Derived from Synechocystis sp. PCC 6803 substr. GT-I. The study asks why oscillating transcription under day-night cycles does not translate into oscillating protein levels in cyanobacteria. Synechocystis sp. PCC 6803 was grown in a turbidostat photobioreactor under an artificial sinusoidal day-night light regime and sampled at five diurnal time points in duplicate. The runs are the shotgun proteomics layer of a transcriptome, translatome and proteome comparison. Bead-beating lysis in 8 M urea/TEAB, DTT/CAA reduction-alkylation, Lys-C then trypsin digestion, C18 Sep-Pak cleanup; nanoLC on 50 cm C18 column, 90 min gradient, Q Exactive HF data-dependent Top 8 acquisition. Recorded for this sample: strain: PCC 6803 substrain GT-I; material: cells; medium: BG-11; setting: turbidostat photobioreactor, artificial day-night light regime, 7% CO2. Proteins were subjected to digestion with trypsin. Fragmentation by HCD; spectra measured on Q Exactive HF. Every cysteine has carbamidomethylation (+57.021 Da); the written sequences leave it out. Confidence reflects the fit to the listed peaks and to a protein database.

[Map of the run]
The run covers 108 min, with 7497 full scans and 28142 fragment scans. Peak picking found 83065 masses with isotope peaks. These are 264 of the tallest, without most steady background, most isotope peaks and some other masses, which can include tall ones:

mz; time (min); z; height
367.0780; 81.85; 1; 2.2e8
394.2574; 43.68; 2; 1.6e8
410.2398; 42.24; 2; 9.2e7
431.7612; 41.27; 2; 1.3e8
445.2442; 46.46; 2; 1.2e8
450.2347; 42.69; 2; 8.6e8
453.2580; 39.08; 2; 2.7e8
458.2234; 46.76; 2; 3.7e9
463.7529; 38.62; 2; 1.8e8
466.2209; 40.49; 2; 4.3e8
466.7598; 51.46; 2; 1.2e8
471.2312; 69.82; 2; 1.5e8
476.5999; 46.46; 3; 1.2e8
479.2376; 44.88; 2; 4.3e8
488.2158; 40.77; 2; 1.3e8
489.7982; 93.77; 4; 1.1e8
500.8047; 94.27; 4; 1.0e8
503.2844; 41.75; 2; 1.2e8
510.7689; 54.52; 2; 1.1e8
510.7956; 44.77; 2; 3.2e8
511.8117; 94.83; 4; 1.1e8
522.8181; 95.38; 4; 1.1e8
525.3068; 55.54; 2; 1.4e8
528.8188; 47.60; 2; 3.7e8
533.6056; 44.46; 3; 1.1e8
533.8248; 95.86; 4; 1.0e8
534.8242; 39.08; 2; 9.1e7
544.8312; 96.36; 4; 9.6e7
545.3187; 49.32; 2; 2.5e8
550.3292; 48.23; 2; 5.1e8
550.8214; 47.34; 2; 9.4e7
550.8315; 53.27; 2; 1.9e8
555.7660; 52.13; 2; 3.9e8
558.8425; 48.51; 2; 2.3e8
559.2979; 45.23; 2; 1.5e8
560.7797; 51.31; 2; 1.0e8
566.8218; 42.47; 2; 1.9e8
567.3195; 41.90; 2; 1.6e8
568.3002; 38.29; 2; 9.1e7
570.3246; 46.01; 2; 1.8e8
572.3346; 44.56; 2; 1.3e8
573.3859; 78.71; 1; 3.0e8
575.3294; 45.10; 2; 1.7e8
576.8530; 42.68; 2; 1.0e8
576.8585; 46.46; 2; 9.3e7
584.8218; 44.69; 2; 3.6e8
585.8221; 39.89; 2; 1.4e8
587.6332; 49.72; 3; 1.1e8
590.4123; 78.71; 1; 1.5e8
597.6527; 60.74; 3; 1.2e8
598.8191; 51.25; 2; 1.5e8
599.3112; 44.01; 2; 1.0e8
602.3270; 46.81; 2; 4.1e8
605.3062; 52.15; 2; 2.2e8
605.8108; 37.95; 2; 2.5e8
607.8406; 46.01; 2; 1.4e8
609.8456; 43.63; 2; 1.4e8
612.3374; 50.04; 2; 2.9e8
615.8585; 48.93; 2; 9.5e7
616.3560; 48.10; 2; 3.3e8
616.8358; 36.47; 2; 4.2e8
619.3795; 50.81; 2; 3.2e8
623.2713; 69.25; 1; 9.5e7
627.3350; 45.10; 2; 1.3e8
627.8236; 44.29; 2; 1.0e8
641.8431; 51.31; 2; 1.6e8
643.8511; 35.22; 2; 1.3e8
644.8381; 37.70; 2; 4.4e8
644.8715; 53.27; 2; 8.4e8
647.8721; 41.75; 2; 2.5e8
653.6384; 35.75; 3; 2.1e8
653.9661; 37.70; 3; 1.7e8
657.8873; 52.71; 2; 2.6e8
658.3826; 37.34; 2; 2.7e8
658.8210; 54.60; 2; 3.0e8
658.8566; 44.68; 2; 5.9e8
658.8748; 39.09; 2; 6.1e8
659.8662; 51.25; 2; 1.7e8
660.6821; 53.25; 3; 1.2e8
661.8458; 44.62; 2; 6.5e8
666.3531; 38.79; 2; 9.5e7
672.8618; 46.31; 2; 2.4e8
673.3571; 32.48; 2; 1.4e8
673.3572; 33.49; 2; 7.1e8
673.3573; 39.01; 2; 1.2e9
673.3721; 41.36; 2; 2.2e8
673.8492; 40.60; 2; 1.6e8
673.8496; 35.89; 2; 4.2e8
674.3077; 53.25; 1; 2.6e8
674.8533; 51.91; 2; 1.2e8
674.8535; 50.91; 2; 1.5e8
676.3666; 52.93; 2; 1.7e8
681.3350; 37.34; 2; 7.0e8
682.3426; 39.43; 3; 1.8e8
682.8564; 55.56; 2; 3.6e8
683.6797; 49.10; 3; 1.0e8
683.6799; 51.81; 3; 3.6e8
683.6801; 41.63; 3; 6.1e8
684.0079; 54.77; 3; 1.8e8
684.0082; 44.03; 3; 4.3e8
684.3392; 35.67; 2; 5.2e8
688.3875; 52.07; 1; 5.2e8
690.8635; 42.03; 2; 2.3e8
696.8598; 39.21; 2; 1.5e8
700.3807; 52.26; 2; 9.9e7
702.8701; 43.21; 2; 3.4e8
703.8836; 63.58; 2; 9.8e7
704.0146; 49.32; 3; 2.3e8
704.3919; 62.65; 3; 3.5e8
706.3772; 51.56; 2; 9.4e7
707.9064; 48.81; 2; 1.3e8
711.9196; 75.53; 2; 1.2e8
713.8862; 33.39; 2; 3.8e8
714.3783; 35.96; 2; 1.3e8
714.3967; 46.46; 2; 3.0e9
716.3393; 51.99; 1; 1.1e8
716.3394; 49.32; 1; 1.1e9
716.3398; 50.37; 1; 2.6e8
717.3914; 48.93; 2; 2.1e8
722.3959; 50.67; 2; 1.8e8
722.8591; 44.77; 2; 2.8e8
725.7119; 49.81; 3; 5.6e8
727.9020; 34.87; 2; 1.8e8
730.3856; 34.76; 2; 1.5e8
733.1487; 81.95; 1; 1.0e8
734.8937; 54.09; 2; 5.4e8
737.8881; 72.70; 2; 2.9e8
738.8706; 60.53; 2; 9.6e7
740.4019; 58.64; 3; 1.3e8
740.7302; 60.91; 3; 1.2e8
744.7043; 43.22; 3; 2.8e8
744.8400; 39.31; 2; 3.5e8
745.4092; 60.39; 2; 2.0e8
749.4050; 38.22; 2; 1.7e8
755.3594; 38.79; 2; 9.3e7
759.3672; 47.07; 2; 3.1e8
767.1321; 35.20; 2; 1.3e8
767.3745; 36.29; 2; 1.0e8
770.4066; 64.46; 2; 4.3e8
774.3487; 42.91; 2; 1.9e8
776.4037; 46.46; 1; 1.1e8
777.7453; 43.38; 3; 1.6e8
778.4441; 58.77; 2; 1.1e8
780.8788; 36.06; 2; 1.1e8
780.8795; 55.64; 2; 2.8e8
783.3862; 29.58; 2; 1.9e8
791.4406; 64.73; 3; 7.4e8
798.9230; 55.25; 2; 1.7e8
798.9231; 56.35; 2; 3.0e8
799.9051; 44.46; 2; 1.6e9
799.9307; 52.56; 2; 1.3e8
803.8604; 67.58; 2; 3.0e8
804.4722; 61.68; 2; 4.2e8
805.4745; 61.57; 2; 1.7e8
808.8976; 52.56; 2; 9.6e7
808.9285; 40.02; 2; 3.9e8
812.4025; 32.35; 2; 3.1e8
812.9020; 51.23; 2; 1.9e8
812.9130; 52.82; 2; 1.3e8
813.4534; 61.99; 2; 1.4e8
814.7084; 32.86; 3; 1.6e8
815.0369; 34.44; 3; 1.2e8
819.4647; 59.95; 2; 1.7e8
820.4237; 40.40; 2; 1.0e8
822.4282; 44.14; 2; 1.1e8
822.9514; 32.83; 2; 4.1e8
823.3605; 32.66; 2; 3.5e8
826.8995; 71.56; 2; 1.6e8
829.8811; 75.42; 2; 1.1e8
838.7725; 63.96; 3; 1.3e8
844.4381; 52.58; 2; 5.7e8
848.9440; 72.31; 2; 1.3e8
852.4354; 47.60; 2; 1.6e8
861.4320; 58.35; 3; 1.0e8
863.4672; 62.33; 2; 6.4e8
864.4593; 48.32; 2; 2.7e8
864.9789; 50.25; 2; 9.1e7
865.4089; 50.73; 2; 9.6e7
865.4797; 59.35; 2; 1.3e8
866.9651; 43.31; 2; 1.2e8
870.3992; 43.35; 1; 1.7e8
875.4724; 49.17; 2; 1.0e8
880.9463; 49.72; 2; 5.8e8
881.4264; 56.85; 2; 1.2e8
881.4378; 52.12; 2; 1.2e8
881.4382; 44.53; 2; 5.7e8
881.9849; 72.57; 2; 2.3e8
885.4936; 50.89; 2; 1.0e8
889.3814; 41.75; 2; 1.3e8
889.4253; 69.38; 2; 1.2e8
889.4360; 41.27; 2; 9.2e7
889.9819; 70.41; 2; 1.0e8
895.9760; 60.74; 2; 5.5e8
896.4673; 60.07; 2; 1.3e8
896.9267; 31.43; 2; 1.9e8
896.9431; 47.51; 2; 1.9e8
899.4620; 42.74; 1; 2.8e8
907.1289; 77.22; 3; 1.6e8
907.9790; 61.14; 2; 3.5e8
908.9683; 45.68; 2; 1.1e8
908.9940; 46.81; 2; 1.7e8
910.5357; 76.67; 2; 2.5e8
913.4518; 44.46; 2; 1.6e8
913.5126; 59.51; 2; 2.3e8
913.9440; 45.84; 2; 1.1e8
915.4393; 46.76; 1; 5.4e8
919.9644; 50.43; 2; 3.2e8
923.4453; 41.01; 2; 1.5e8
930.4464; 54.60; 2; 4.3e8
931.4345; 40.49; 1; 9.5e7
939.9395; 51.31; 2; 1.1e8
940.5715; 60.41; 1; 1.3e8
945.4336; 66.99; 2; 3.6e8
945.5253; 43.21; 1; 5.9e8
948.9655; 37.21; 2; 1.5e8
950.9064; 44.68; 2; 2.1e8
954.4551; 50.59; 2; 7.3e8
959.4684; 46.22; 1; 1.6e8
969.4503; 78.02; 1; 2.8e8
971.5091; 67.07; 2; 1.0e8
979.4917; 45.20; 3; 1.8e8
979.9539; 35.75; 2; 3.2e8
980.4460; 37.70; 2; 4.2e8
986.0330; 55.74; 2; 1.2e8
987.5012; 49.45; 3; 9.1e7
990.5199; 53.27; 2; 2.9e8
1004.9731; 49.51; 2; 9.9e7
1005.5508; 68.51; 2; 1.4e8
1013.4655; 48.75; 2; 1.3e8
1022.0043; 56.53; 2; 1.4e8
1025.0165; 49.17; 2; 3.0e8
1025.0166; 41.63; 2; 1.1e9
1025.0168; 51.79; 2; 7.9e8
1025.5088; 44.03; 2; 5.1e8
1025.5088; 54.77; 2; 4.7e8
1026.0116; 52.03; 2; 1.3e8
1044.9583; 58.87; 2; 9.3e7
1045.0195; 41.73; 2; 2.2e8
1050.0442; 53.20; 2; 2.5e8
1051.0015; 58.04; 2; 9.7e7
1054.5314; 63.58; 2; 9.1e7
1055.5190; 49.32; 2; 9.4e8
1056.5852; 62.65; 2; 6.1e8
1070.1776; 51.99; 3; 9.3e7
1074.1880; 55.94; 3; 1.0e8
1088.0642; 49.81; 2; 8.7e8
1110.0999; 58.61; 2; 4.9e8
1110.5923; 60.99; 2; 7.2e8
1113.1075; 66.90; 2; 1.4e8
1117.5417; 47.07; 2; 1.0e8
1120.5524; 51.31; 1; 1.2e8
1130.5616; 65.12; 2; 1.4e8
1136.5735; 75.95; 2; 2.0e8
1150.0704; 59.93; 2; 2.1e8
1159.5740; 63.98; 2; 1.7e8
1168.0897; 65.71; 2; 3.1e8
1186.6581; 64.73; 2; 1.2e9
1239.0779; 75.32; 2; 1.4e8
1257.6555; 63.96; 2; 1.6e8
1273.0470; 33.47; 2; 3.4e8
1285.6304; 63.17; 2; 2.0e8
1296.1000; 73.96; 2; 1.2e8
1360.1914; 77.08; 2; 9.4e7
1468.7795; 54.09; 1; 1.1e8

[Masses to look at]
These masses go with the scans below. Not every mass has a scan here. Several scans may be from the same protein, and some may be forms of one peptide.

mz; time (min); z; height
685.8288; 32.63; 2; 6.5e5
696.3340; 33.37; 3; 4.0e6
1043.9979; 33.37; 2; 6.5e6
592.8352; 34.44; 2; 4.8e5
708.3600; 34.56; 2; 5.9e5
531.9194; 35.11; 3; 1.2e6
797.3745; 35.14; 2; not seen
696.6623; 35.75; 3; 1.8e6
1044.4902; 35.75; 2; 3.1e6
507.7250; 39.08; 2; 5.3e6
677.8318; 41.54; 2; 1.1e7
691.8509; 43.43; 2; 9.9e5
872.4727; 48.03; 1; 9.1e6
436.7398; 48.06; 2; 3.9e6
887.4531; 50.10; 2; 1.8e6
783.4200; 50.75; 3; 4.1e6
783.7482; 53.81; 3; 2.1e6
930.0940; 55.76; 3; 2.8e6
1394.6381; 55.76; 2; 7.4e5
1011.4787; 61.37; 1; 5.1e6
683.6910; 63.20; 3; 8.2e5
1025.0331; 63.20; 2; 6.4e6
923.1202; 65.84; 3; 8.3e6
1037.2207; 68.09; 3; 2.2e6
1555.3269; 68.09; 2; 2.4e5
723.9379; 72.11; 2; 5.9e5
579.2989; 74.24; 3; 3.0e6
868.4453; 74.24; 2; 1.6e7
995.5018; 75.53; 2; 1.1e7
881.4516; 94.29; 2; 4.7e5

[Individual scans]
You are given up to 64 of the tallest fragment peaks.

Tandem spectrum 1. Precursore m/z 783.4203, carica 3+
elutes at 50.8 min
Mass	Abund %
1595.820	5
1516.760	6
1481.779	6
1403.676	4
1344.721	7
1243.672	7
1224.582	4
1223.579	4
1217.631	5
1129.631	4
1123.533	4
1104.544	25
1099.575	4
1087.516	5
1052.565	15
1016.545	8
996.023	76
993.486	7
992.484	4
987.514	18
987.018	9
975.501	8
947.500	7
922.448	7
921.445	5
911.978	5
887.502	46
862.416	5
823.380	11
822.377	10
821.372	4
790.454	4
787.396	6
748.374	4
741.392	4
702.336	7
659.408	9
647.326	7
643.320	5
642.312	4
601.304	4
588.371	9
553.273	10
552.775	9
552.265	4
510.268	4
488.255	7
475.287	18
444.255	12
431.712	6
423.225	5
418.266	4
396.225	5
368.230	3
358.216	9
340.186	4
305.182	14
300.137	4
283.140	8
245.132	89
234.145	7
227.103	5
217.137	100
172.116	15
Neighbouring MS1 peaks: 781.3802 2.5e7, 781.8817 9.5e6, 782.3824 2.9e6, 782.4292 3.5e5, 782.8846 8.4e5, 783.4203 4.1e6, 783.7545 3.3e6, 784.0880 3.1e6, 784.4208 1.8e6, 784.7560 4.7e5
Candidate peptides:
- MIIPANINHTNLEPMAIGIASK (0.99)
From: Phosphomethylpyrimidine synthase (thiC, Q55894)
Fragment matches: 217.137 a2, 245.132 b2, 996.023 y19++, 887.502 y9, 475.287 y5, 987.514 b9-NH3, 1052.565 y20++, 305.182 y3, 444.255 y9++, 987.018 y19-H2O++, 358.216 b3, 659.408 y7, 588.371 y6, 283.140 int(PAN), 1016.545 y10, 1344.721 y13, 234.145 y2, 647.326 int(PANINH), 947.500 y18++, 1243.672 y12, 1481.779 y14, 227.103 int(EP), 911.978 y17++, 1595.820 y15, 396.225 int(IPAN), 1129.631 y11, 340.186 int(LEP), 418.266 y4, 741.392 y14++, 300.137 int(PMA), 510.268 int(PANIN), 790.454 y8

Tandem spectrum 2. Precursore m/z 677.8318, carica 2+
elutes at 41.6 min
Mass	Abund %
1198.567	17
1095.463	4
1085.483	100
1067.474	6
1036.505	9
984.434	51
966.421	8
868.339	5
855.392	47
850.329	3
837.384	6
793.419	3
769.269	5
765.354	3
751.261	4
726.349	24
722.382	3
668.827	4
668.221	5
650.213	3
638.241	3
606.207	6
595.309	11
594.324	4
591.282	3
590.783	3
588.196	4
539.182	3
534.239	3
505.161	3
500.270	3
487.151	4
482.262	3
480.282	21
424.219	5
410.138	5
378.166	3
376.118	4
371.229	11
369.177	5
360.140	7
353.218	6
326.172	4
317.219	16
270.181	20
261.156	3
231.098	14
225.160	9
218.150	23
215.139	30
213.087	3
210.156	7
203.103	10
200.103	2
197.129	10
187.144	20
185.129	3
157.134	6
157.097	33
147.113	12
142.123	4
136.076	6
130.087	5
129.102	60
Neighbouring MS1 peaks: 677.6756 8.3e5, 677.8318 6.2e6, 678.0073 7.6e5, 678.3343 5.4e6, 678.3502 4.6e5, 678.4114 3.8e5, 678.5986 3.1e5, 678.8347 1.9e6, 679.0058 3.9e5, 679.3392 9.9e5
Candidate peptides:
- GVITEEMDYVAK (0.99)
From: Phosphomethylpyrimidine synthase (thiC, Q55894)
Fragment matches: 1085.483 y9, 129.102 a2, 984.434 y8, 855.392 y7, 157.097 b2, 215.139 int(IT), 726.349 y6, 218.150 y2, 480.282 y4, 270.181 b3, 187.144 int(IT-CO), 1198.567 y10, 317.219 y3, 231.098 int(TE), 147.113 y1, 595.309 y5, 371.229 b4, 203.103 int(TE-CO), 197.129 int(IT-H2O), 966.421 y8-H2O, 360.140 int(TEE), 353.218 b4-H2O, 136.076 Y immonium, 1067.474 y9-H2O, 837.384 y7-H2O, 130.087 y1-NH3, 410.138 int(MDY), 376.118 int(EMD), 668.827 precursor-H2O++, 482.262 b5-H2O, 378.166 int(DYV), 505.161 int(EEMD), 591.282 y10-H2O++ 13C, 539.182 int(EMDY), 590.783 y10-H2O++, 500.270 b5, 534.239 y9-H2O++, 213.087 int(TE-H2O)

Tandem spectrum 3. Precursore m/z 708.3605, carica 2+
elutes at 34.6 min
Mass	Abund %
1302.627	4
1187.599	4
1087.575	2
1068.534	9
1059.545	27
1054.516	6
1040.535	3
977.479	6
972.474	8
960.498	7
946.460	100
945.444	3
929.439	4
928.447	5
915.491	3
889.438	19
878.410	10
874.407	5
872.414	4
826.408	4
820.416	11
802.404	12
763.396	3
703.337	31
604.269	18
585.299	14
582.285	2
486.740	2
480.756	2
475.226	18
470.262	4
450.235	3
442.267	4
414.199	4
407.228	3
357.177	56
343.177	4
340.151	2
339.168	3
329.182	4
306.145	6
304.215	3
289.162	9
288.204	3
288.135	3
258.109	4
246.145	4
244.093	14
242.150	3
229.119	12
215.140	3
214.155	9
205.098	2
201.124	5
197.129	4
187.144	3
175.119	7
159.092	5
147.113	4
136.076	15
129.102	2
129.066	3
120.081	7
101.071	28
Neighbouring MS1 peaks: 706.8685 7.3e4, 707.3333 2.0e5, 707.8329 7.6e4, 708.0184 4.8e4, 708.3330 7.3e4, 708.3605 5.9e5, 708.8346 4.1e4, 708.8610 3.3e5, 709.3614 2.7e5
Candidate peptides:
- IN[+0.9840]QIGSVVEGENR (0.99)
From: Slr6042 protein (slr6042, Q6YRW2)
Fragment matches: 946.460 y9, 357.177 b3, 703.337 y6, 101.071 Q immonium, 1059.545 y10, 889.438 y8, 475.226 y4, 604.269 y5, 244.093 int(N[+0.9840]Q), 585.299 y11-H2O++, 229.119 b2, 802.404 y7, 289.162 y2, 214.155 int(QI-CO), 175.119 y1, 928.447 y9-H2O, 201.124 a2, 470.262 b4, 929.439 y9-NH3, 1187.599 y11, 442.267 a4, 329.182 a3, 1302.627 y12, 872.414 y8-NH3, 414.199 int(N[+0.9840]QIG), 242.150 int(QI), 339.168 b3-H2O, 340.151 b3-NH3

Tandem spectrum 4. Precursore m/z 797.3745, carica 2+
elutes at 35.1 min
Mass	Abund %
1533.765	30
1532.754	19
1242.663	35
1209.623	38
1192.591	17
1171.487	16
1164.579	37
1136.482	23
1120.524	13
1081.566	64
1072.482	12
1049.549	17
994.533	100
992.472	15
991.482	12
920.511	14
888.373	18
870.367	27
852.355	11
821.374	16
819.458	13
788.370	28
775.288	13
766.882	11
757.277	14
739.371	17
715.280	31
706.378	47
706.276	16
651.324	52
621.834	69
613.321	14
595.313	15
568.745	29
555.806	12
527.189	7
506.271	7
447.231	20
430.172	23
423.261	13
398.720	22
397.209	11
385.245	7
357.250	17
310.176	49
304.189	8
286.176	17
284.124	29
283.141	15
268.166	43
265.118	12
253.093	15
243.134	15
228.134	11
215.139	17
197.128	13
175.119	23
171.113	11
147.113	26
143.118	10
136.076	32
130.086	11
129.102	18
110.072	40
Candidate peptides:
- EYHDETLPADIYK (0.99)
From: Phosphomethylpyrimidine synthase (thiC, Q55894)
Fragment matches: 651.324 y11++, 310.176 y2, 706.378 y6, 110.072 H immonium, 1164.579 y10, 136.076 Y immonium, 284.124 int(PAD), 788.370 precursor-H2O++, 870.367 b7-H2O, 147.113 y1, 430.172 b3, 129.102 y1-H2O, 888.373 b7, 1049.549 y9, 1171.487 b10, 920.511 y8, 757.277 b6-H2O, 423.261 y3, 775.288 b6, 819.458 y7, 265.118 a2, 397.209 int(LPAD), 130.086 y1-NH3, 527.189 b4-H2O
Further peaks fit a co-eluting peptide: LTAVQSPTPPAINER (2+), giving 175.119 y1, 215.139 b2, 286.176 b3, 385.245 b4, 994.533 y9, 1081.566 y10, 1209.623 y11

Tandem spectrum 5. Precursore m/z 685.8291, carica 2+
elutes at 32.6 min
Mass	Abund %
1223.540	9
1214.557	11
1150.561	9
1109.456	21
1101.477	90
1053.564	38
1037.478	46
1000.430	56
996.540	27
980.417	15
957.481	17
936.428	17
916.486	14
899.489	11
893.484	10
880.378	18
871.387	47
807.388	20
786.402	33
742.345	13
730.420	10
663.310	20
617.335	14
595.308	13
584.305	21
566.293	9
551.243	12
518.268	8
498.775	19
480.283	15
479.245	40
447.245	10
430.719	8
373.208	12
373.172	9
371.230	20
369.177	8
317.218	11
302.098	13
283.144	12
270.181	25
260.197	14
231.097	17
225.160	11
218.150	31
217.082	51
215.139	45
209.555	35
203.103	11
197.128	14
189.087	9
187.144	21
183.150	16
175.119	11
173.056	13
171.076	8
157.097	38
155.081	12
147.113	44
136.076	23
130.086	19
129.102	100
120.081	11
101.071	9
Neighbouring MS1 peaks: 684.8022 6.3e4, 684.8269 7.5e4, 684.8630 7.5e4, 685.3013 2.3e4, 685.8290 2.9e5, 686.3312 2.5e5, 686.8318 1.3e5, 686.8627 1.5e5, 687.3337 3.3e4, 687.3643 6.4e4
Against scan 2, the neutral mass is about 15.99 Da heavier. Recurring here: scan 2's b2, b3, b4, y1, y2, y3, y4 and y5. Shifted by that mass: scan 2's y6 to 742.345, y7 to 871.387, y8 to 1000.430, y9 to 1101.477, y10 to 1214.557.
Candidate peptides:
- GVITEEM[+15.9949]DYVAK (0.99)
From: Phosphomethylpyrimidine synthase (thiC, Q55894)
Fragment matches: 129.102 a2, 1101.477 y9, 1000.430 y8, 871.387 y7, 1037.478 y9-CH4SO, 215.139 int(IT), 147.113 y1, 157.097 b2, 218.150 y2, 270.181 b3, 136.076 Y immonium, 187.144 int(IT-CO), 807.388 y7-CH4SO, 371.230 b4, 130.086 y1-NH3, 231.097 int(TE), 936.428 y8-CH4SO, 480.283 y4, 197.128 int(IT-H2O), 595.308 y5, 742.345 y6, 551.243 y9++, 1214.557 y10, 317.218 y3, 203.103 int(TE-CO), 1150.561 y10-CH4SO

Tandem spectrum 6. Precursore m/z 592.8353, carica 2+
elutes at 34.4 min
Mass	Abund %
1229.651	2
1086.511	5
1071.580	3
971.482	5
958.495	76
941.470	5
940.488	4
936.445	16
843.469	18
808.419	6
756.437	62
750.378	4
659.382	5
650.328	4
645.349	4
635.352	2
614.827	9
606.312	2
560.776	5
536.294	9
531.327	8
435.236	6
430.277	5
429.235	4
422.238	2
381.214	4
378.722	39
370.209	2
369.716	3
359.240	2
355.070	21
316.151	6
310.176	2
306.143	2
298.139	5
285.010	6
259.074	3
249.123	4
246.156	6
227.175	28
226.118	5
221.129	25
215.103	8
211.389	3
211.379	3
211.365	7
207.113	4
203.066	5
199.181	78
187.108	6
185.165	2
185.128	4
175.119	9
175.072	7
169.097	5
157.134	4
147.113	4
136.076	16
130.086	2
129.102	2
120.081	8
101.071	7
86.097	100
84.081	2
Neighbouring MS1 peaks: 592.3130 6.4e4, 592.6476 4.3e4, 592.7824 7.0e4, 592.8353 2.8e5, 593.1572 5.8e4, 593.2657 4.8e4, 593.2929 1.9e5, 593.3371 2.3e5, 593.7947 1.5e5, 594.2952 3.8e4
Candidate peptides:
- LLN[+0.9840]SPQTAIAR (0.99)
From: Slr1571 protein (slr1571, P74604)
Fragment matches: 86.097 L/I immonium, 199.181 a2, 958.495 y9, 756.437 y7, 378.722 y7++, 227.175 b2, 843.469 y8, 536.294 y10++, 175.119 y1, 531.327 y5, 101.071 Q immonium, 175.072 int(N[+0.9840]S-CO), 316.151 int(LN[+0.9840]S), 246.156 y2, 808.419 b8-H2O, 226.118 int(PQ), 203.066 int(N[+0.9840]S), 659.382 y6, 430.277 y4, 298.139 int(LN[+0.9840]S-H2O), 941.470 y9-NH3, 157.134 int(AI-CO), 185.128 int(AI), 940.488 y9-H2O, 429.235 b4, 369.716 y7-H2O++, 1071.580 y10, 370.209 y7-NH3++, 422.238 y8++, 359.240 y3

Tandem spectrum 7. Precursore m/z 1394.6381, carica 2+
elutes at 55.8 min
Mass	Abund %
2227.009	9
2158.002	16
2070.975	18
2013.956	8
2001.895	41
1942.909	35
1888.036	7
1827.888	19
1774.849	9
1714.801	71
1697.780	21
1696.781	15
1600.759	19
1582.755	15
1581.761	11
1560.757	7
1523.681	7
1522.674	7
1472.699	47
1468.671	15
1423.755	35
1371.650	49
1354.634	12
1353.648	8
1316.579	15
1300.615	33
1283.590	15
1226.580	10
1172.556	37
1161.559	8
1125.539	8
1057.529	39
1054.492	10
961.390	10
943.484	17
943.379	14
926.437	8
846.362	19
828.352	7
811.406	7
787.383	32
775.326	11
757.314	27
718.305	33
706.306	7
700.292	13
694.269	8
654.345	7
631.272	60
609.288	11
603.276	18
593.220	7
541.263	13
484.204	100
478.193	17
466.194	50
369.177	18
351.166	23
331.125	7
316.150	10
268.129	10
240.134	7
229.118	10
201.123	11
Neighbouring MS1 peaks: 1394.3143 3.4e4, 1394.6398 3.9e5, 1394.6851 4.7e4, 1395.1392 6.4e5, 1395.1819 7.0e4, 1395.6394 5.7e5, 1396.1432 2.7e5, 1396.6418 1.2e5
Candidate peptides:
- [-17.0265]-QGVTDFSGADINQTAQDNRPQSIDID (0.99)
From: UPF0426 protein ssl0294 (ssl0294, P74786)
Fragment matches: 484.204 b5, 1714.801 y15, 631.272 b6, 466.194 b5-H2O, 1371.650 y12, 1472.699 y13, 2001.895 b19, 1057.529 y9, 1172.556 y10, 1942.909 y17, 1300.615 y11, 718.305 b7, 787.383 y7, 757.314 b8-H2O, 351.166 b4-H2O, 1697.780 y15-NH3, 1600.759 y14, 1827.888 y16, 846.362 b9, 369.177 b4, 603.276 a6, 2070.975 y19, 943.484 y8, 2158.002 y20, 1316.579 b13, 1283.590 y11-NH3, 1582.755 y14-H2O, 1696.781 y15-H2O, 943.379 b10-H2O, 700.292 b7-H2O, 541.263 int(PQSID), 1354.634 y12-NH3, 201.123 int(VT), 775.326 b8, 229.118 y2-H2O, 268.129 b3, 961.390 b10, 316.150 int(VTD), 2227.009 b21, 1353.648 y12-H2O, 2013.956 y18, 240.134 a3, 331.125 int(SGAD), 654.345 int(PQSIDI), 828.352 b9-H2O

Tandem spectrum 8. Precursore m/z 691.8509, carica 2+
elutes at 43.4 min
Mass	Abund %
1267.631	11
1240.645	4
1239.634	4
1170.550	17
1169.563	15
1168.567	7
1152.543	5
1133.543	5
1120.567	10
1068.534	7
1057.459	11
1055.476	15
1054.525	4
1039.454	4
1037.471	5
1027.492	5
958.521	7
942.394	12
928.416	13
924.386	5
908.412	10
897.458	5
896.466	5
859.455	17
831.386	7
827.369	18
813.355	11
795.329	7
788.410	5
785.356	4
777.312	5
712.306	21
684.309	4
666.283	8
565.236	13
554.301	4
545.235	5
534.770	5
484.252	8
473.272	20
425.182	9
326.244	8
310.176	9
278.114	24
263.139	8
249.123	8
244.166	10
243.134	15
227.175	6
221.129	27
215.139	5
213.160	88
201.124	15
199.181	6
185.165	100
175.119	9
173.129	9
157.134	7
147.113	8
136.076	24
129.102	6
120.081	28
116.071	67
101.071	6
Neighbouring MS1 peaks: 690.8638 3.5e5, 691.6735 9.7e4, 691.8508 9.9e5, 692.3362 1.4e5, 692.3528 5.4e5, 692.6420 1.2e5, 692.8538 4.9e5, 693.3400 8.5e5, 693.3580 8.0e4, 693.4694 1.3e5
Candidate peptides:
- VLIETPSHQDFP (0.99)
From: Slr6042 protein (slr6042, Q6YRW2)
Fragment matches: 185.165 a2, 213.160 b2, 116.071 y1, 120.081 F immonium, 712.306 y6-H2O, 827.369 y7, 1170.550 y10, 243.134 int(IE), 928.416 y8, 565.236 int(PSHQD), 1267.631 b11, 1057.459 y9, 1120.567 b10, 326.244 b3, 263.139 y2, 199.181 int(LI-CO), 227.175 int(LI), 101.071 Q immonium, 215.139 int(IE-CO), 1152.543 y10-H2O, 1039.454 y9-H2O, 1240.645 a11 13C, 1239.634 a11

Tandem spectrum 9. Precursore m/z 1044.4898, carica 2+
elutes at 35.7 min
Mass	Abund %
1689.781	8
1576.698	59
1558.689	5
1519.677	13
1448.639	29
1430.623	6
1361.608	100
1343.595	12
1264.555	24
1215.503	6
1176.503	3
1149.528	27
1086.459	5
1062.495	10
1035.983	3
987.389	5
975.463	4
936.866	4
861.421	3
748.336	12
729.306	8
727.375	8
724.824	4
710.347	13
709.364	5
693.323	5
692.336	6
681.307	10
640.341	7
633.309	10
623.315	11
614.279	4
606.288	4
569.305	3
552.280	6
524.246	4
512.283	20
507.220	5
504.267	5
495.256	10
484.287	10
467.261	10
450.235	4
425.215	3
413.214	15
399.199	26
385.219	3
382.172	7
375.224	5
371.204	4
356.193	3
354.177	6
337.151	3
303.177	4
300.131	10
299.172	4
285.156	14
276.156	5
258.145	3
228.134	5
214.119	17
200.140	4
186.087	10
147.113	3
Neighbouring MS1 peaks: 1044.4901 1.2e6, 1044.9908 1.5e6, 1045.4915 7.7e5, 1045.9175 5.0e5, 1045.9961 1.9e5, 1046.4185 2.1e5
Candidate peptides:
- VNANIGASPN[+0.9840]SSNIDEEVEK (0.98)
From: Phosphomethylpyrimidine synthase (thiC, Q55894)
Fragment matches: 1361.608 y12, 1576.698 y15, 1448.639 y13, 1149.528 y10, 399.199 b4, 1264.555 y11, 512.283 b5, 214.119 b2, 413.214 int(NANI), 285.156 b3, 710.347 b8-NH3, 1519.677 y14, 1343.595 y12-H2O, 748.336 y6, 623.315 b7-NH3, 633.309 y5, 495.256 b5-NH3, 186.087 int(NA), 1062.495 y9, 484.287 a5, 300.131 int(NAN), 681.307 y12++, 727.375 b8, 1689.781 y16, 382.172 b4-NH3, 640.341 b7, 1430.623 y13-H2O, 552.280 b6-NH3, 504.267 y4, 1558.689 y15-H2O, 375.224 y3, 228.134 int(NI), 276.156 y2, 709.364 b8-H2O, 200.140 int(NI-CO), 975.463 y8, 614.279 int(PN[+0.9840]SSNI), 299.172 int(ANI), 724.824 y13++, 371.204 a4, 569.305 b6, 861.421 y7, 258.145 y2-H2O, 356.193 int(ANIG), 1035.983 precursor-NH3++, 147.113 y1

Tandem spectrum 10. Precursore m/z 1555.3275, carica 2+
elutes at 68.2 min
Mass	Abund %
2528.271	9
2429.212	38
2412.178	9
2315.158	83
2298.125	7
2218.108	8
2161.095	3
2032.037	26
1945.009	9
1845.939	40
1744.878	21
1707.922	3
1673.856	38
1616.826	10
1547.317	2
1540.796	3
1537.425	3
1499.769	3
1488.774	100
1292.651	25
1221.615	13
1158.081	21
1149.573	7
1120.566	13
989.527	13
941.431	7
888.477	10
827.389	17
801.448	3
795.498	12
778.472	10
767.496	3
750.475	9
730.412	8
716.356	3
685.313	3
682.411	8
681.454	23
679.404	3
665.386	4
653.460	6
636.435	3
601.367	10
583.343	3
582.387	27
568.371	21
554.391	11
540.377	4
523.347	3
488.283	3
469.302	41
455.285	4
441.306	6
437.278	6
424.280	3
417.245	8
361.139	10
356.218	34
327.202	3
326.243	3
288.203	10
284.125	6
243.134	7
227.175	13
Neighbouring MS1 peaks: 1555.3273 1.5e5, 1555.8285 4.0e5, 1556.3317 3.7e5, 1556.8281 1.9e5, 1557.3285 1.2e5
Candidate peptides:
- LLELLVNPGESVTAGQPVATMTSAELAELR (0.99)
From: Slr6042 protein (slr6042, Q6YRW2)
Fragment matches: 1488.774 y14, 2315.158 y23, 469.302 b4, 1845.939 y18, 1673.856 y16, 2429.212 y24, 356.218 b3, 582.387 b5, 2032.037 y20, 1292.651 y12, 681.454 b6, 1158.081 y23++, 1744.878 y17, 1120.566 y10, 1221.615 y11, 989.527 y9, 227.175 b2, 795.498 b7, 554.391 a5, 601.367 y5, 888.477 y8, 1616.826 y15, 288.203 y2, 778.472 b7-NH3, 2528.271 y25, 1945.009 y19, 2412.178 y24-NH3, 417.245 y3, 730.412 y6, 2218.108 y22, 1149.573 y23-NH3++, 243.134 int(LE), 2298.125 y23-NH3, 653.460 a6, 441.306 a4, 284.125 int(PGE), 455.285 int(ELLV), 801.448 y7, 488.283 y4, 326.243 int(LLV), 2161.095 y21, 327.202 int(LVN)

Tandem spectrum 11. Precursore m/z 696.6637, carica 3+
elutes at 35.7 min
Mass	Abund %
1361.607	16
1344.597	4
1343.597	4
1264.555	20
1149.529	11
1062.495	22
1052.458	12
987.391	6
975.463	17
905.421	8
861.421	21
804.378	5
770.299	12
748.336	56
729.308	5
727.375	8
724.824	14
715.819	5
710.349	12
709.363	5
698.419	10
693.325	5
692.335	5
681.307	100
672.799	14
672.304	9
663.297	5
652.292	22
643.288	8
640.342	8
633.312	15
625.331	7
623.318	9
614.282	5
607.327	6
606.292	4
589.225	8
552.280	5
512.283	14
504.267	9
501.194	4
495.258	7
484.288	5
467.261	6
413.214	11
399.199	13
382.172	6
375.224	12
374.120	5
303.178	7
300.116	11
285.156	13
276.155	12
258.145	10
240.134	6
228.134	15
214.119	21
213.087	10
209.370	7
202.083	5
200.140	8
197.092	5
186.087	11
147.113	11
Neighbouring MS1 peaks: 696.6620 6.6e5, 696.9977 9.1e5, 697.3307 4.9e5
Same neutral mass as scan 9, in a different charge state and at about the same time. Shared peaks include scan 9's y7, y8, y9, y10, y11, y12, y12++ and y13++.
Candidate peptides:
- VNANIGASPN[+0.9840]SSNIDEEVEK (0.98)
From: Phosphomethylpyrimidine synthase (thiC, Q55894)
Fragment matches: 681.307 y12++, 748.336 y6, 1062.495 y9, 861.421 y7, 214.119 b2, 1264.555 y11, 975.463 y8, 1361.607 y12, 228.134 int(NI), 633.312 y5, 512.283 b5, 724.824 y13++, 672.799 y12-NH3++, 399.199 b4, 285.156 b3, 276.155 y2, 710.349 b8-NH3, 375.224 y3, 1149.529 y10, 147.113 y1, 413.214 int(NANI), 186.087 int(NA), 213.087 int(PN[+0.9840]), 258.145 y2-H2O, 623.318 b7-NH3, 504.267 y4, 672.304 y12-H2O++, 640.342 b7, 200.140 int(NI-CO), 727.375 b8, 495.258 b5-NH3, 382.172 b4-NH3, 614.282 int(PN[+0.9840]SSNI), 709.363 b8-H2O, 484.288 a5, 715.819 y13-H2O++, 202.083 int(SN), 197.092 b2-NH3, 374.120 int(DEE), 552.280 b6-NH3, 501.194 int(PN[+0.9840]SSN), 1344.597 y12-H2O 13C, 1343.597 y12-H2O

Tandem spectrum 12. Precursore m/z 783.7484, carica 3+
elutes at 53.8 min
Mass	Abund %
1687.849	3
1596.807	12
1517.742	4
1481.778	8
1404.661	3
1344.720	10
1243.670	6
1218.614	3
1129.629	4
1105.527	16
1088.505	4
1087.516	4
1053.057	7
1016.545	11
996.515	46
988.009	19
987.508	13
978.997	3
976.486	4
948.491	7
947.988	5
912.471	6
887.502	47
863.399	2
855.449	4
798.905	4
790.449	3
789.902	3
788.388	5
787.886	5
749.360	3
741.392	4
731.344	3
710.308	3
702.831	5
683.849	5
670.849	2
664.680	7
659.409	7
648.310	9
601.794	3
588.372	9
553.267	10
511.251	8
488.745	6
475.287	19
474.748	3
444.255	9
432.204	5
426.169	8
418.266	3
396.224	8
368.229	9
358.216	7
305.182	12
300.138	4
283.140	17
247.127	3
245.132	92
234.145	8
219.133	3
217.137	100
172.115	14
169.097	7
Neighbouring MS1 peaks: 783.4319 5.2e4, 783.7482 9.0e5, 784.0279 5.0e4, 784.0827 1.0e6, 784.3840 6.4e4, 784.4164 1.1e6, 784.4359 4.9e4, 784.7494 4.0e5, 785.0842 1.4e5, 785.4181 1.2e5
Compared with scan 1, the neutral mass is about 0.98 Da heavier. Shared peaks include scan 1's y9, y9++, y10, y11, y12, y13, y14 and y14++. Shifted by that mass, divided by the ion's charge: scan 1's y15 to 1596.807, y17++ to 912.471, y18++ to 947.988, y19++ to 996.515, y20++ to 1053.057.
Candidate peptides:
- MIIPANIN[+0.9840]HTNLEPMAIGIASK (0.99)
From: Phosphomethylpyrimidine synthase (thiC, Q55894)
Fragment matches: 217.137 a2, 245.132 b2, 887.502 y9, 996.515 y19++, 475.287 y5, 988.009 y19-NH3++, 283.140 int(PAN), 987.508 b9-H2O, 1596.807 y15, 305.182 y3, 1016.545 y10, 1344.720 y13, 444.255 y9++, 588.372 y6, 648.310 int(PANIN[+0.9840]H), 1481.778 y14, 511.251 int(PANIN[+0.9840]), 396.224 int(IPAN), 234.145 y2, 358.216 b3, 659.409 y7, 169.097 int(PA), 948.491 y18++ 13C, 1053.057 y20++, 664.680 y19+++, 912.471 y17++, 1243.670 y12, 947.988 y18++, 741.392 y14++, 798.905 y15++, 300.138 int(PMA), 855.449 y16++, 1129.629 y11, 790.449 y8, 418.266 y4, 789.902 y15-H2O++

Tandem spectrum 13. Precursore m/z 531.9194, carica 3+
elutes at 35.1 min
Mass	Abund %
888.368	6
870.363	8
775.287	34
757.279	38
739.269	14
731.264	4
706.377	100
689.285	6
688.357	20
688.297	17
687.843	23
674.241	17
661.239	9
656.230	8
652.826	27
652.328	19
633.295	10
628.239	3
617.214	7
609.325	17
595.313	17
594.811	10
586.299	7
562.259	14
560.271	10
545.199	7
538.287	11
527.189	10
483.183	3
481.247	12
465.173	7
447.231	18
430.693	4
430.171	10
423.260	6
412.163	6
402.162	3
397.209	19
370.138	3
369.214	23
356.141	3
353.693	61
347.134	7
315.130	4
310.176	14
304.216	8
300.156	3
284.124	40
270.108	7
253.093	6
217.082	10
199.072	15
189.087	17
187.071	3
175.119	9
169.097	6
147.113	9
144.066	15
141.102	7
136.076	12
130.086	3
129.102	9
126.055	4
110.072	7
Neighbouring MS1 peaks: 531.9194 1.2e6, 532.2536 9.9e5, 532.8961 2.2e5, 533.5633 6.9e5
The same neutral mass as scan 4, in a different charge state and at about the same time. Shared peaks include scan 4's b3, b6, b7, y1, y2, y3 and y6.
Candidate peptides:
- EYHDETLPADIYK (0.99)
From: Phosphomethylpyrimidine synthase (thiC, Q55894)
Fragment matches: 706.377 y6, 353.693 y6++, 284.124 int(PAD), 757.279 b6-H2O, 775.287 b6, 397.209 int(LPAD), 674.241 b5, 609.325 y5, 310.176 y2, 136.076 Y immonium, 538.287 y4, 430.171 b3, 560.271 int(PADIY), 527.189 b4-H2O, 129.102 y1-H2O, 147.113 y1, 656.230 b5-H2O, 870.363 b7-H2O, 110.072 H immonium, 141.102 int(PA-CO), 545.199 b4, 412.163 b3-H2O, 253.093 int(HD), 169.097 int(PA), 423.260 y3, 888.368 b7, 300.156 int(ADI), 187.071 int(AD), 130.086 y1-NH3, 483.183 int(HDET)

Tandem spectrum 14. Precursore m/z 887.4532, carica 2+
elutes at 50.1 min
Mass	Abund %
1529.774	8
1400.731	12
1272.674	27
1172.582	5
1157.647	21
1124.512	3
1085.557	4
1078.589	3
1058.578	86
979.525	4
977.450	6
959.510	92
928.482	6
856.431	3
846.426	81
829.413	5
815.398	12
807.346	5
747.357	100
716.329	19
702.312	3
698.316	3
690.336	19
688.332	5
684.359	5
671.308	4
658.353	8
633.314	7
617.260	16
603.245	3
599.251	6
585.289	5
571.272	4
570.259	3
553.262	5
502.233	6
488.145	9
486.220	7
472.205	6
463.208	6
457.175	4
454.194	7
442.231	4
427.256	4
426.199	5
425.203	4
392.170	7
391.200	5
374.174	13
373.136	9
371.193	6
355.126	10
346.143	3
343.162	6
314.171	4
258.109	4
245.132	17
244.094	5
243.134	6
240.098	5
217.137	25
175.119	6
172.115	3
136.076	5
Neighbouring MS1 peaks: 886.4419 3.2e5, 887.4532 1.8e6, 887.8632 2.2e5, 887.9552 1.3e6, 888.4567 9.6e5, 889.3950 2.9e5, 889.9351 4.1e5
Candidate peptides:
- MLEQDVVIVGGGLAGCR (0.99)
From: Succinate dehydrogenase flavoprotein subunit (frdA, P73479)
Fragment matches: 747.357 y8, 959.510 y10, 1058.578 y11, 846.426 y9, 1272.674 y13, 217.137 a2, 1157.647 y12, 716.329 b6, 690.336 y7, 245.132 b2, 617.260 b5, 374.174 b3, 1400.731 y14, 815.398 b7, 355.126 int(EQD-H2O), 373.136 int(EQD), 1529.774 y15, 392.170 y3, 633.314 y6, 486.220 int(LEQD), 343.162 int(QDV), 175.119 y1, 502.233 b4, 928.482 b8, 472.205 int(EQDV), 243.134 int(LE), 599.251 b5-H2O, 463.208 y4, 371.193 int(LEQ), 688.332 a6, 240.098 int(EQ-H2O), 244.094 int(QD), 314.171 int(DVV), 442.231 int(QDVV), 427.256 int(DVVI), 258.109 int(EQ), 698.316 b6-H2O

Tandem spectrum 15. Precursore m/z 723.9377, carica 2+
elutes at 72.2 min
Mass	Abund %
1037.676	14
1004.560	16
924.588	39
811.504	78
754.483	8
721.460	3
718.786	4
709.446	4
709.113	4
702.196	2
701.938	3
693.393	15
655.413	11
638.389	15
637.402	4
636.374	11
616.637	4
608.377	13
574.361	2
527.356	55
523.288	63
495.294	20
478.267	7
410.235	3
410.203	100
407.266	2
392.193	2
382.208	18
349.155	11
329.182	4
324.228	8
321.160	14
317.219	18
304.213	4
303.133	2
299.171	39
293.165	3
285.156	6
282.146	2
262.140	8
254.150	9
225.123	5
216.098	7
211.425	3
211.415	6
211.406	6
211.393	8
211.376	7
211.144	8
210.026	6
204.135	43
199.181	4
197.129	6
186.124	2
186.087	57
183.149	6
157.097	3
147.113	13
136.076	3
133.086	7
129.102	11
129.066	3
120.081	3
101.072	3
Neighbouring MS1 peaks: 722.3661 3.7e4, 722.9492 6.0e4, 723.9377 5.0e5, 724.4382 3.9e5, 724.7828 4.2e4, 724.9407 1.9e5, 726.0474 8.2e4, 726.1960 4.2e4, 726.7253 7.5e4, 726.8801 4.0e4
Candidate peptides:
- [-17.0265]-QIGQLLGVQPLIGK (0.99)
From: Sll0499 protein (sll0499, Q55489)
Fragment matches: 410.203 b4, 811.504 y8, 523.288 b5, 186.087 int(GQ), 527.356 y5, 204.135 y2, 299.171 int(IGQ), 924.588 y9, 495.294 a5, 317.219 y3, 382.208 a4, 693.393 b7, 638.389 y6-NH3, 1037.676 y10, 608.377 a6, 147.113 y1, 129.102 y1-H2O, 655.413 y6, 636.374 b6, 254.150 a3, 211.144 int(PL), 754.483 y7, 324.228 int(PLI), 285.156 int(GVQ), 197.129 a2, 183.149 int(PL-CO), 225.123 b2, 157.097 int(GV), 101.072 Q immonium, 282.146 b3, 392.193 b4-H2O, 186.124 y2-H2O

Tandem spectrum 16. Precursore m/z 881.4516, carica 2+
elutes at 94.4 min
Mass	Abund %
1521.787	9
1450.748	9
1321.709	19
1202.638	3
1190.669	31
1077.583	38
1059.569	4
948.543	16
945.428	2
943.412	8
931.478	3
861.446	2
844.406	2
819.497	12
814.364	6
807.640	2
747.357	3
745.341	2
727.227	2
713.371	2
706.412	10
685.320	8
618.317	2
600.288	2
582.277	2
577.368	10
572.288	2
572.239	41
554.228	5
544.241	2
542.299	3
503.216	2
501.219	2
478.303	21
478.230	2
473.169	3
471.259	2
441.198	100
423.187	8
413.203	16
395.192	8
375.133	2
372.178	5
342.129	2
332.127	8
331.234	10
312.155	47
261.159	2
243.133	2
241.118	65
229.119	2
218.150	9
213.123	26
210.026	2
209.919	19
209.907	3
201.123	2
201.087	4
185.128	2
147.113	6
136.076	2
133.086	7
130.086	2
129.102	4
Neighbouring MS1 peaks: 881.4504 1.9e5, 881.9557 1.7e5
Candidate peptides:
- [+26.0157]-VDAEMLEELEVFLAK (0.85)
From: Phosphomethylpyrimidine synthase (thiC, Q55894)
Fragment matches: 441.198 b4, 241.118 b2, 312.155 b3, 572.239 b5, 1077.583 y9, 1190.669 y10, 213.123 a2, 478.303 y4, 1321.709 y11, 948.543 y8, 413.203 a4, 819.497 y7, 577.368 y5, 706.412 y6, 331.234 y3, 218.150 y2, 1450.748 y12, 1521.787 y13, 685.320 b6, 423.187 b4-H2O, 332.127 int(AEM), 943.412 b8, 147.113 y1, 814.364 b7, 372.178 int(LEE), 554.228 b5-H2O, 201.087 int(AE), 1059.569 y9-H2O, 129.102 y1-H2O, 243.133 int(LE), 130.086 y1-NH3, 185.128 int(LA), 501.219 int(EELE), 201.123 y2-NH3, 544.241 a5, 261.159 int(FL), 229.119 int(EV), 503.216 int(EMLE)

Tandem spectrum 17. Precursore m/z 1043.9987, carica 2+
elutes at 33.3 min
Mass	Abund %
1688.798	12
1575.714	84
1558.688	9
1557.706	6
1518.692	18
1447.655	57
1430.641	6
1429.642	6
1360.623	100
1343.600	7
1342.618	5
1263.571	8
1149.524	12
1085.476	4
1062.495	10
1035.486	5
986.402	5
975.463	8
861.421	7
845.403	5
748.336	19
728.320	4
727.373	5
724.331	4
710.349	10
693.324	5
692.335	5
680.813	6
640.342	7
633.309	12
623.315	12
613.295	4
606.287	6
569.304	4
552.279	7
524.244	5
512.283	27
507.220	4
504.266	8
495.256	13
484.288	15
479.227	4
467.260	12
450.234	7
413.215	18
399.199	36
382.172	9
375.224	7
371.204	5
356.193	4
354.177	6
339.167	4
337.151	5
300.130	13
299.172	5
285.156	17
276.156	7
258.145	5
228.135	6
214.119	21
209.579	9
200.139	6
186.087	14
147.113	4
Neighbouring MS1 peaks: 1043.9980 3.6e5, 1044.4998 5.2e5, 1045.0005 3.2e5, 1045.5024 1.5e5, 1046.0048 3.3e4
Compared with scan 9, this peptide measures about 0.98 Da lighter. The peaks in common include scan 9's y3, y4, y5, y6, y7, y8, y9 and y10. Moved by the same mass, divided by the ion's charge: scan 9's y11 to 1263.571, y12 to 1360.623, y12++ to 680.813, y13 to 1447.655, y13++ to 724.331.
Candidate peptides:
- VNANIGASPNSSNIDEEVEK (0.98)
From: Phosphomethylpyrimidine synthase (thiC, Q55894)
Fragment matches: 1360.623 y12, 1575.714 y15, 1447.655 y13, 399.199 b4, 512.283 b5, 214.119 b2, 748.336 y6, 413.215 int(NANI), 1518.692 y14, 285.156 b3, 484.288 a5, 186.087 int(NA), 300.130 int(NAN), 495.256 b5-NH3, 1688.798 y16, 623.315 b7-NH3, 1149.524 y10, 633.309 y5, 710.349 b8-NH3, 1062.495 y9, 1558.688 y15-NH3, 382.172 b4-NH3, 504.266 y4, 975.463 y8, 1263.571 y11, 861.421 y7, 375.224 y3, 640.342 b7, 1343.600 y12-NH3, 552.279 b6-NH3, 276.156 y2, 228.135 int(NI), 1430.641 y13-NH3, 1557.706 y15-H2O, 200.139 int(NI-CO), 680.813 y12++, 1429.642 y13-H2O, 1342.618 y12-H2O, 1035.486 precursor-NH3++, 727.373 b8, 299.172 int(ANI), 258.145 y2-H2O, 371.204 a4, 569.304 b6, 147.113 y1, 613.295 int(PNSSNI), 356.193 int(ANIG), 724.331 y13++

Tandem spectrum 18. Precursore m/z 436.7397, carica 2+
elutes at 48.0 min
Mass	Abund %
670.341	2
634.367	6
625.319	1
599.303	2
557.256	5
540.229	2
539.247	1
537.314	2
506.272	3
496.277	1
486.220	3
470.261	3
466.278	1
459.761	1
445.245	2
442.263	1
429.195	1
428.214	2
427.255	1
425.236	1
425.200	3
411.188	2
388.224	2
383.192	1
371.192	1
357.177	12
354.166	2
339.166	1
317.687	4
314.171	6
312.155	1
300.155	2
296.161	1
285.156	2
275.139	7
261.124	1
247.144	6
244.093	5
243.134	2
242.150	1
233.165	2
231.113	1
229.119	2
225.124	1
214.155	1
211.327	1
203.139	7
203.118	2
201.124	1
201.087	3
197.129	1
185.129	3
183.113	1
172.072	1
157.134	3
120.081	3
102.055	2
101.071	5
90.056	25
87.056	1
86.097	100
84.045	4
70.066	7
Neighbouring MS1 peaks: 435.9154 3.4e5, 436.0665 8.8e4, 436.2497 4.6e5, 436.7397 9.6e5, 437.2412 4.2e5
Candidate peptides:
- LDQIEALA (0.90)
- IDQIEAIA (0.10)
The sequence fits with Ile and with Leu.
From: NAD(P)H-quinone oxidoreductase subunit O (ndhO, P74771)
Fragment matches under the best match: 86.097 L/I immonium, 90.056 y1, 357.177 b3, 203.139 y2, 314.171 int(IEA), 244.093 int(DQ), 101.071 Q immonium, 84.045 E-H2O immonium, 185.129 y2-H2O, 470.261 b4, 201.087 int(EA), 486.220 int(DQIE), 102.055 E immonium, 599.303 b5, 229.119 b2, 243.134 int(IE), 670.341 b6, 214.155 int(QI-CO), 371.192 int(QIE), 242.150 int(QI), 225.124 int(IE-H2O), 296.161 int(IEA-H2O), 427.255 int(IEAL), 442.263 a4, 339.166 b3-H2O, 201.124 a2

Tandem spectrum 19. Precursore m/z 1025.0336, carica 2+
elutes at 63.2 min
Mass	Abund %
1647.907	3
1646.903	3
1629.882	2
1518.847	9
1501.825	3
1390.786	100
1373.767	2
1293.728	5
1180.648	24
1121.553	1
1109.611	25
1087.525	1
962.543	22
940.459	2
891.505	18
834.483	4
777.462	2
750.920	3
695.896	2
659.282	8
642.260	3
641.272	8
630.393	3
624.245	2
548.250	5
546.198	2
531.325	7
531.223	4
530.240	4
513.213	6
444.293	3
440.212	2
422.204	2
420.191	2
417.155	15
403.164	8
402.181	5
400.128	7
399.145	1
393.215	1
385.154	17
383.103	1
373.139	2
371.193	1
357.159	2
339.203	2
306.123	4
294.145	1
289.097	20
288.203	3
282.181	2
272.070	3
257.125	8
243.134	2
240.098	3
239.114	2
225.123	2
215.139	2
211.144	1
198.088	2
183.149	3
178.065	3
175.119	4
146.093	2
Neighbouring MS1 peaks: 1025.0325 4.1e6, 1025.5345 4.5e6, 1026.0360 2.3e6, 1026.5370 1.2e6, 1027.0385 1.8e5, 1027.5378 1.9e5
Candidate peptides:
- ELCQQPIAFAGGFVSGVLR (0.99)
From: UPF0426 protein ssl0294 (ssl0294, P74786)
Fragment matches: 1390.786 y14, 1109.611 y11, 1180.648 y12, 962.543 y10, 289.097 int(CQ), 891.505 y9, 385.154 b3-H2O, 417.155 int(CQQ), 1518.847 y15, 659.282 b5, 257.125 int(QQ), 403.164 b3, 641.272 b5-H2O, 531.325 y5, 513.213 b4-H2O, 1293.728 y13, 402.181 int(LCQ), 175.119 y1, 530.240 int(LCQQ), 531.223 b4, 834.483 y8, 630.393 y6, 1647.907 y16 13C, 642.260 b5-NH3, 750.920 y15-H2O++, 1501.825 y15-NH3, 444.293 y4, 288.203 y2, 1646.903 y16, 183.149 int(PI-CO), 940.459 b8, 215.139 a2, 243.134 b2, 225.123 b2-H2O, 695.896 y14++, 777.462 y7, 1629.882 y16-NH3, 282.181 int(PIA), 1373.767 y14-NH3, 339.203 int(QPI), 211.144 int(PI), 1087.525 b9

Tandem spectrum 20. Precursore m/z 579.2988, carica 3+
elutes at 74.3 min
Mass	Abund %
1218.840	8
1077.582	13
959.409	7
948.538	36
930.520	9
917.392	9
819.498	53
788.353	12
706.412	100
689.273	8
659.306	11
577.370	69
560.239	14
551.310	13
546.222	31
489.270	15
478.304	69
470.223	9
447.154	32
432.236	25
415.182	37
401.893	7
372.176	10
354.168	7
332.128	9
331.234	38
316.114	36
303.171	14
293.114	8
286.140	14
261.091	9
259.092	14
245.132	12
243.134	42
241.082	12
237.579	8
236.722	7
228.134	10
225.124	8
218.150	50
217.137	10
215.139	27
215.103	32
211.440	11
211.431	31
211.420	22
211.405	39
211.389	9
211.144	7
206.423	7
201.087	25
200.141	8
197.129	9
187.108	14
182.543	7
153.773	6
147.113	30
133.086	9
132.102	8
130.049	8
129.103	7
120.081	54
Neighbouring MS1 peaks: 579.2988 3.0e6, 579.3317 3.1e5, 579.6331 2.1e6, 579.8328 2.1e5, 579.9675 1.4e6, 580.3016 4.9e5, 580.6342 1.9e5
Relative to scan 16, the neutral mass is about 26.01 Da lighter. Shared peaks include scan 16's y2, y3, y4, y5, y6, y7, y8 and y9. Moved by the same mass: that scan's b2 to 215.103, b3 to 286.140, b4 to 415.182, b5 to 546.222, b6 to 659.306.
Candidate peptides:
- VDAEMLEELEVFLAK (0.99)
From: Phosphomethylpyrimidine synthase (thiC, Q55894)
Fragment matches: 706.412 y6, 478.304 y4, 577.370 y5, 120.081 F immonium, 819.498 y7, 218.150 y2, 243.134 int(LE), 331.234 y3, 415.182 b4, 948.538 y8, 316.114 int(DAE), 215.103 b2, 447.154 int(DAEM), 546.222 b5, 147.113 y1, 215.139 int(LE-CO), 201.087 int(AE), 489.270 int(LEVF), 286.140 b3, 187.108 a2, 259.092 int(EE), 1077.582 y9, 241.082 int(EE-H2O), 245.132 int(ML), 788.353 b7, 659.306 b6, 372.176 int(LEE), 217.137 int(ML-CO), 917.392 b8, 261.091 int(EM), 332.128 int(AEM), 930.520 y8-H2O, 225.124 int(LE-H2O), 200.141 y2-H2O, 354.168 int(LEE-H2O), 129.103 y1-H2O

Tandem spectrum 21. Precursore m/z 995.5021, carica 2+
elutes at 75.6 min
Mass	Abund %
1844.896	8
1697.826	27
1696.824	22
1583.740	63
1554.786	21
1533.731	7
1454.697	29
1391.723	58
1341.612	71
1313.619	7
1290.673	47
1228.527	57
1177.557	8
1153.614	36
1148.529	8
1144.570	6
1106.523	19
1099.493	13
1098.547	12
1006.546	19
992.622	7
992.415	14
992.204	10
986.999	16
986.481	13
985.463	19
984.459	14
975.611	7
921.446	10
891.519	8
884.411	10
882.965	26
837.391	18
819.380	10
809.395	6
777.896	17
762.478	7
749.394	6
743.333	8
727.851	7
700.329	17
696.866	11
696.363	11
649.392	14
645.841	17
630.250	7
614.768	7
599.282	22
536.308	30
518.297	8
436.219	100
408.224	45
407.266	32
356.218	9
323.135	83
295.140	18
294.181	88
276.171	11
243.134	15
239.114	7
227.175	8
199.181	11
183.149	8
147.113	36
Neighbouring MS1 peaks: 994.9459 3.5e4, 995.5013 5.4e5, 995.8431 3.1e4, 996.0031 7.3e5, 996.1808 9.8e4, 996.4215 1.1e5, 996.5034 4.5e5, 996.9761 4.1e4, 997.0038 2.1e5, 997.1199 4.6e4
Candidate peptides:
- [-17.0265]-QNPLYTHFDEIIEIFK (0.99)
From: Phosphomethylpyrimidine synthase (thiC, Q55894)
Fragment matches: 436.219 b4, 294.181 y2, 323.135 b3, 1341.612 b11, 1583.740 b13, 1391.723 y11, 1228.527 b10, 1290.673 y10, 408.224 a4, 1153.614 y9, 147.113 y1, 407.266 y3, 536.308 y4, 1454.697 b12, 1697.826 b14 13C, 882.965 y14++, 1696.824 b14, 599.282 b5, 1554.786 y12, 1006.546 y8, 295.140 a3, 837.391 b7, 645.841 y10++, 777.896 y12++, 700.329 b6, 243.134 int(EI), 649.392 y5, 984.459 b8, 1099.493 b9, 696.866 y11++ 13C, 696.363 y11++, 199.181 int(II-CO), 276.171 y2-H2O, 819.380 b7-H2O, 356.218 int(EII), 891.519 y7, 518.297 y4-H2O, 227.175 int(II), 727.851 b12++, 1313.619 a11, 762.478 y6, 239.114 int(TH), 614.768 b10++, 809.395 a7

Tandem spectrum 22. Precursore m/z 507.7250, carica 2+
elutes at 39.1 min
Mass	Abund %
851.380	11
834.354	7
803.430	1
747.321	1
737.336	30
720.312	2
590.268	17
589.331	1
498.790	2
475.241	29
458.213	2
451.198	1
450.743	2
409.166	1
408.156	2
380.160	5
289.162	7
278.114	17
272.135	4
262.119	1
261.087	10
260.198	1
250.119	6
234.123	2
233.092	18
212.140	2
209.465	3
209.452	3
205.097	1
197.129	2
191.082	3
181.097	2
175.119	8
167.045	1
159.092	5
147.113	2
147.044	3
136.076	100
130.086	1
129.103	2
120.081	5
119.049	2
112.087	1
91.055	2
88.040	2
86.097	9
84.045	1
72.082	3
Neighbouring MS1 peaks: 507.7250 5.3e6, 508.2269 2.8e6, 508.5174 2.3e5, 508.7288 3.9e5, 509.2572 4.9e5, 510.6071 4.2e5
Candidate peptides:
- YNFDWNR (0.99)
From: Phosphomethylpyrimidine synthase (thiC, Q55894)
Fragment matches: 136.076 Y immonium, 737.336 y5, 475.241 y3, 590.268 y4, 278.114 b2, 851.380 y6, 261.087 b2-NH3, 175.119 y1, 834.354 y6-NH3, 289.162 y2, 250.119 a2, 120.081 F immonium, 159.092 W immonium, 272.135 y2-NH3, 458.213 y3-NH3, 234.123 int(NF-CO), 88.040 D immonium, 408.156 b3-NH3, 720.312 y5-NH3, 262.119 int(NF), 112.087 R-NH3 immonium

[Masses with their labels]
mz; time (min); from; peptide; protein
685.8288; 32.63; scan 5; GVITEEM[+15.9949]DYVAK; thiC
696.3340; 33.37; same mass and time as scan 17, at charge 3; VNANIGASPNSSNIDEEVEK; thiC
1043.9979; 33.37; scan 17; VNANIGASPNSSNIDEEVEK; thiC
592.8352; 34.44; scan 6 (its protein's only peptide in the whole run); LLN[+0.9840]SPQTAIAR; Slr1571 protein (P74604) (rests on one peptide)
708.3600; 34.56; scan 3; IN[+0.9840]QIGSVVEGENR; Slr6042 protein (Q6YRW2)
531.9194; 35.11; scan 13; EYHDETLPADIYK; thiC
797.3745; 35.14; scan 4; EYHDETLPADIYK; thiC
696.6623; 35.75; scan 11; VNANIGASPN[+0.9840]SSNIDEEVEK; thiC
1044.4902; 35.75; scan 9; VNANIGASPN[+0.9840]SSNIDEEVEK; thiC
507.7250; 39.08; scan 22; YNFDWNR; thiC
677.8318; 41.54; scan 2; GVITEEMDYVAK; thiC
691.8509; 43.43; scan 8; VLIETPSHQDFP; Slr6042 protein (Q6YRW2)
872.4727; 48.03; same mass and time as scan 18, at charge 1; LDQIEALA; ndhO
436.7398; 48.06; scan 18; LDQIEALA; ndhO
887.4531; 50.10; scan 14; MLEQDVVIVGGGLAGCR; frdA
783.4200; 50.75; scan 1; MIIPANINHTNLEPMAIGIASK; thiC
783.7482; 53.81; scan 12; MIIPANIN[+0.9840]HTNLEPMAIGIASK; thiC
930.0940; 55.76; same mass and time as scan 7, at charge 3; [-17.0265]-QGVTDFSGADINQTAQDNRPQSIDID; ssl0294
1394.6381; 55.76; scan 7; [-17.0265]-QGVTDFSGADINQTAQDNRPQSIDID; ssl0294
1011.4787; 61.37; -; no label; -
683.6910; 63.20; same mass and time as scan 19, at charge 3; ELCQQPIAFAGGFVSGVLR; ssl0294
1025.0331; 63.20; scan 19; ELCQQPIAFAGGFVSGVLR; ssl0294
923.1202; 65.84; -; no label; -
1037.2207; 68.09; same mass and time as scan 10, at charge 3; LLELLVNPGESVTAGQPVATMTSAELAELR; Slr6042 protein (Q6YRW2)
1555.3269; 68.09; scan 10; LLELLVNPGESVTAGQPVATMTSAELAELR; Slr6042 protein (Q6YRW2)
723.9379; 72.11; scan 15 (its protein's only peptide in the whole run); [-17.0265]-QIGQLLGVQPLIGK; Sll0499 protein (Q55489) (rests on one peptide)
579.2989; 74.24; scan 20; VDAEMLEELEVFLAK; thiC
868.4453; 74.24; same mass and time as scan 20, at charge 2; VDAEMLEELEVFLAK; thiC
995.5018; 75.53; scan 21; [-17.0265]-QNPLYTHFDEIIEIFK; thiC
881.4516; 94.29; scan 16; [+26.0157]-VDAEMLEELEVFLAK; thiC

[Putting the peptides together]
- Scans 1, 2, 4, 5, 9, 11, 12, 13, 16, 17, 20, 21 and 22: 7 peptides of Phosphomethylpyrimidine synthase (thiC, Q55894). These scans cover residues 24-35, 53-74, 77-96, 211-226, 387-393, 406-418 and 437-451 of its 459 residues.
- Scans 3, 8 and 10: 3 peptides of Slr6042 protein (slr6042, Q6YRW2). These scans cover residues 98-127, 344-356 and 534-545 of its 545 residues.
- Scans 7 and 19: 2 peptides of UPF0426 protein ssl0294 (ssl0294, P74786). These scans cover residues 12-30 and 45-70 of its 70 residues.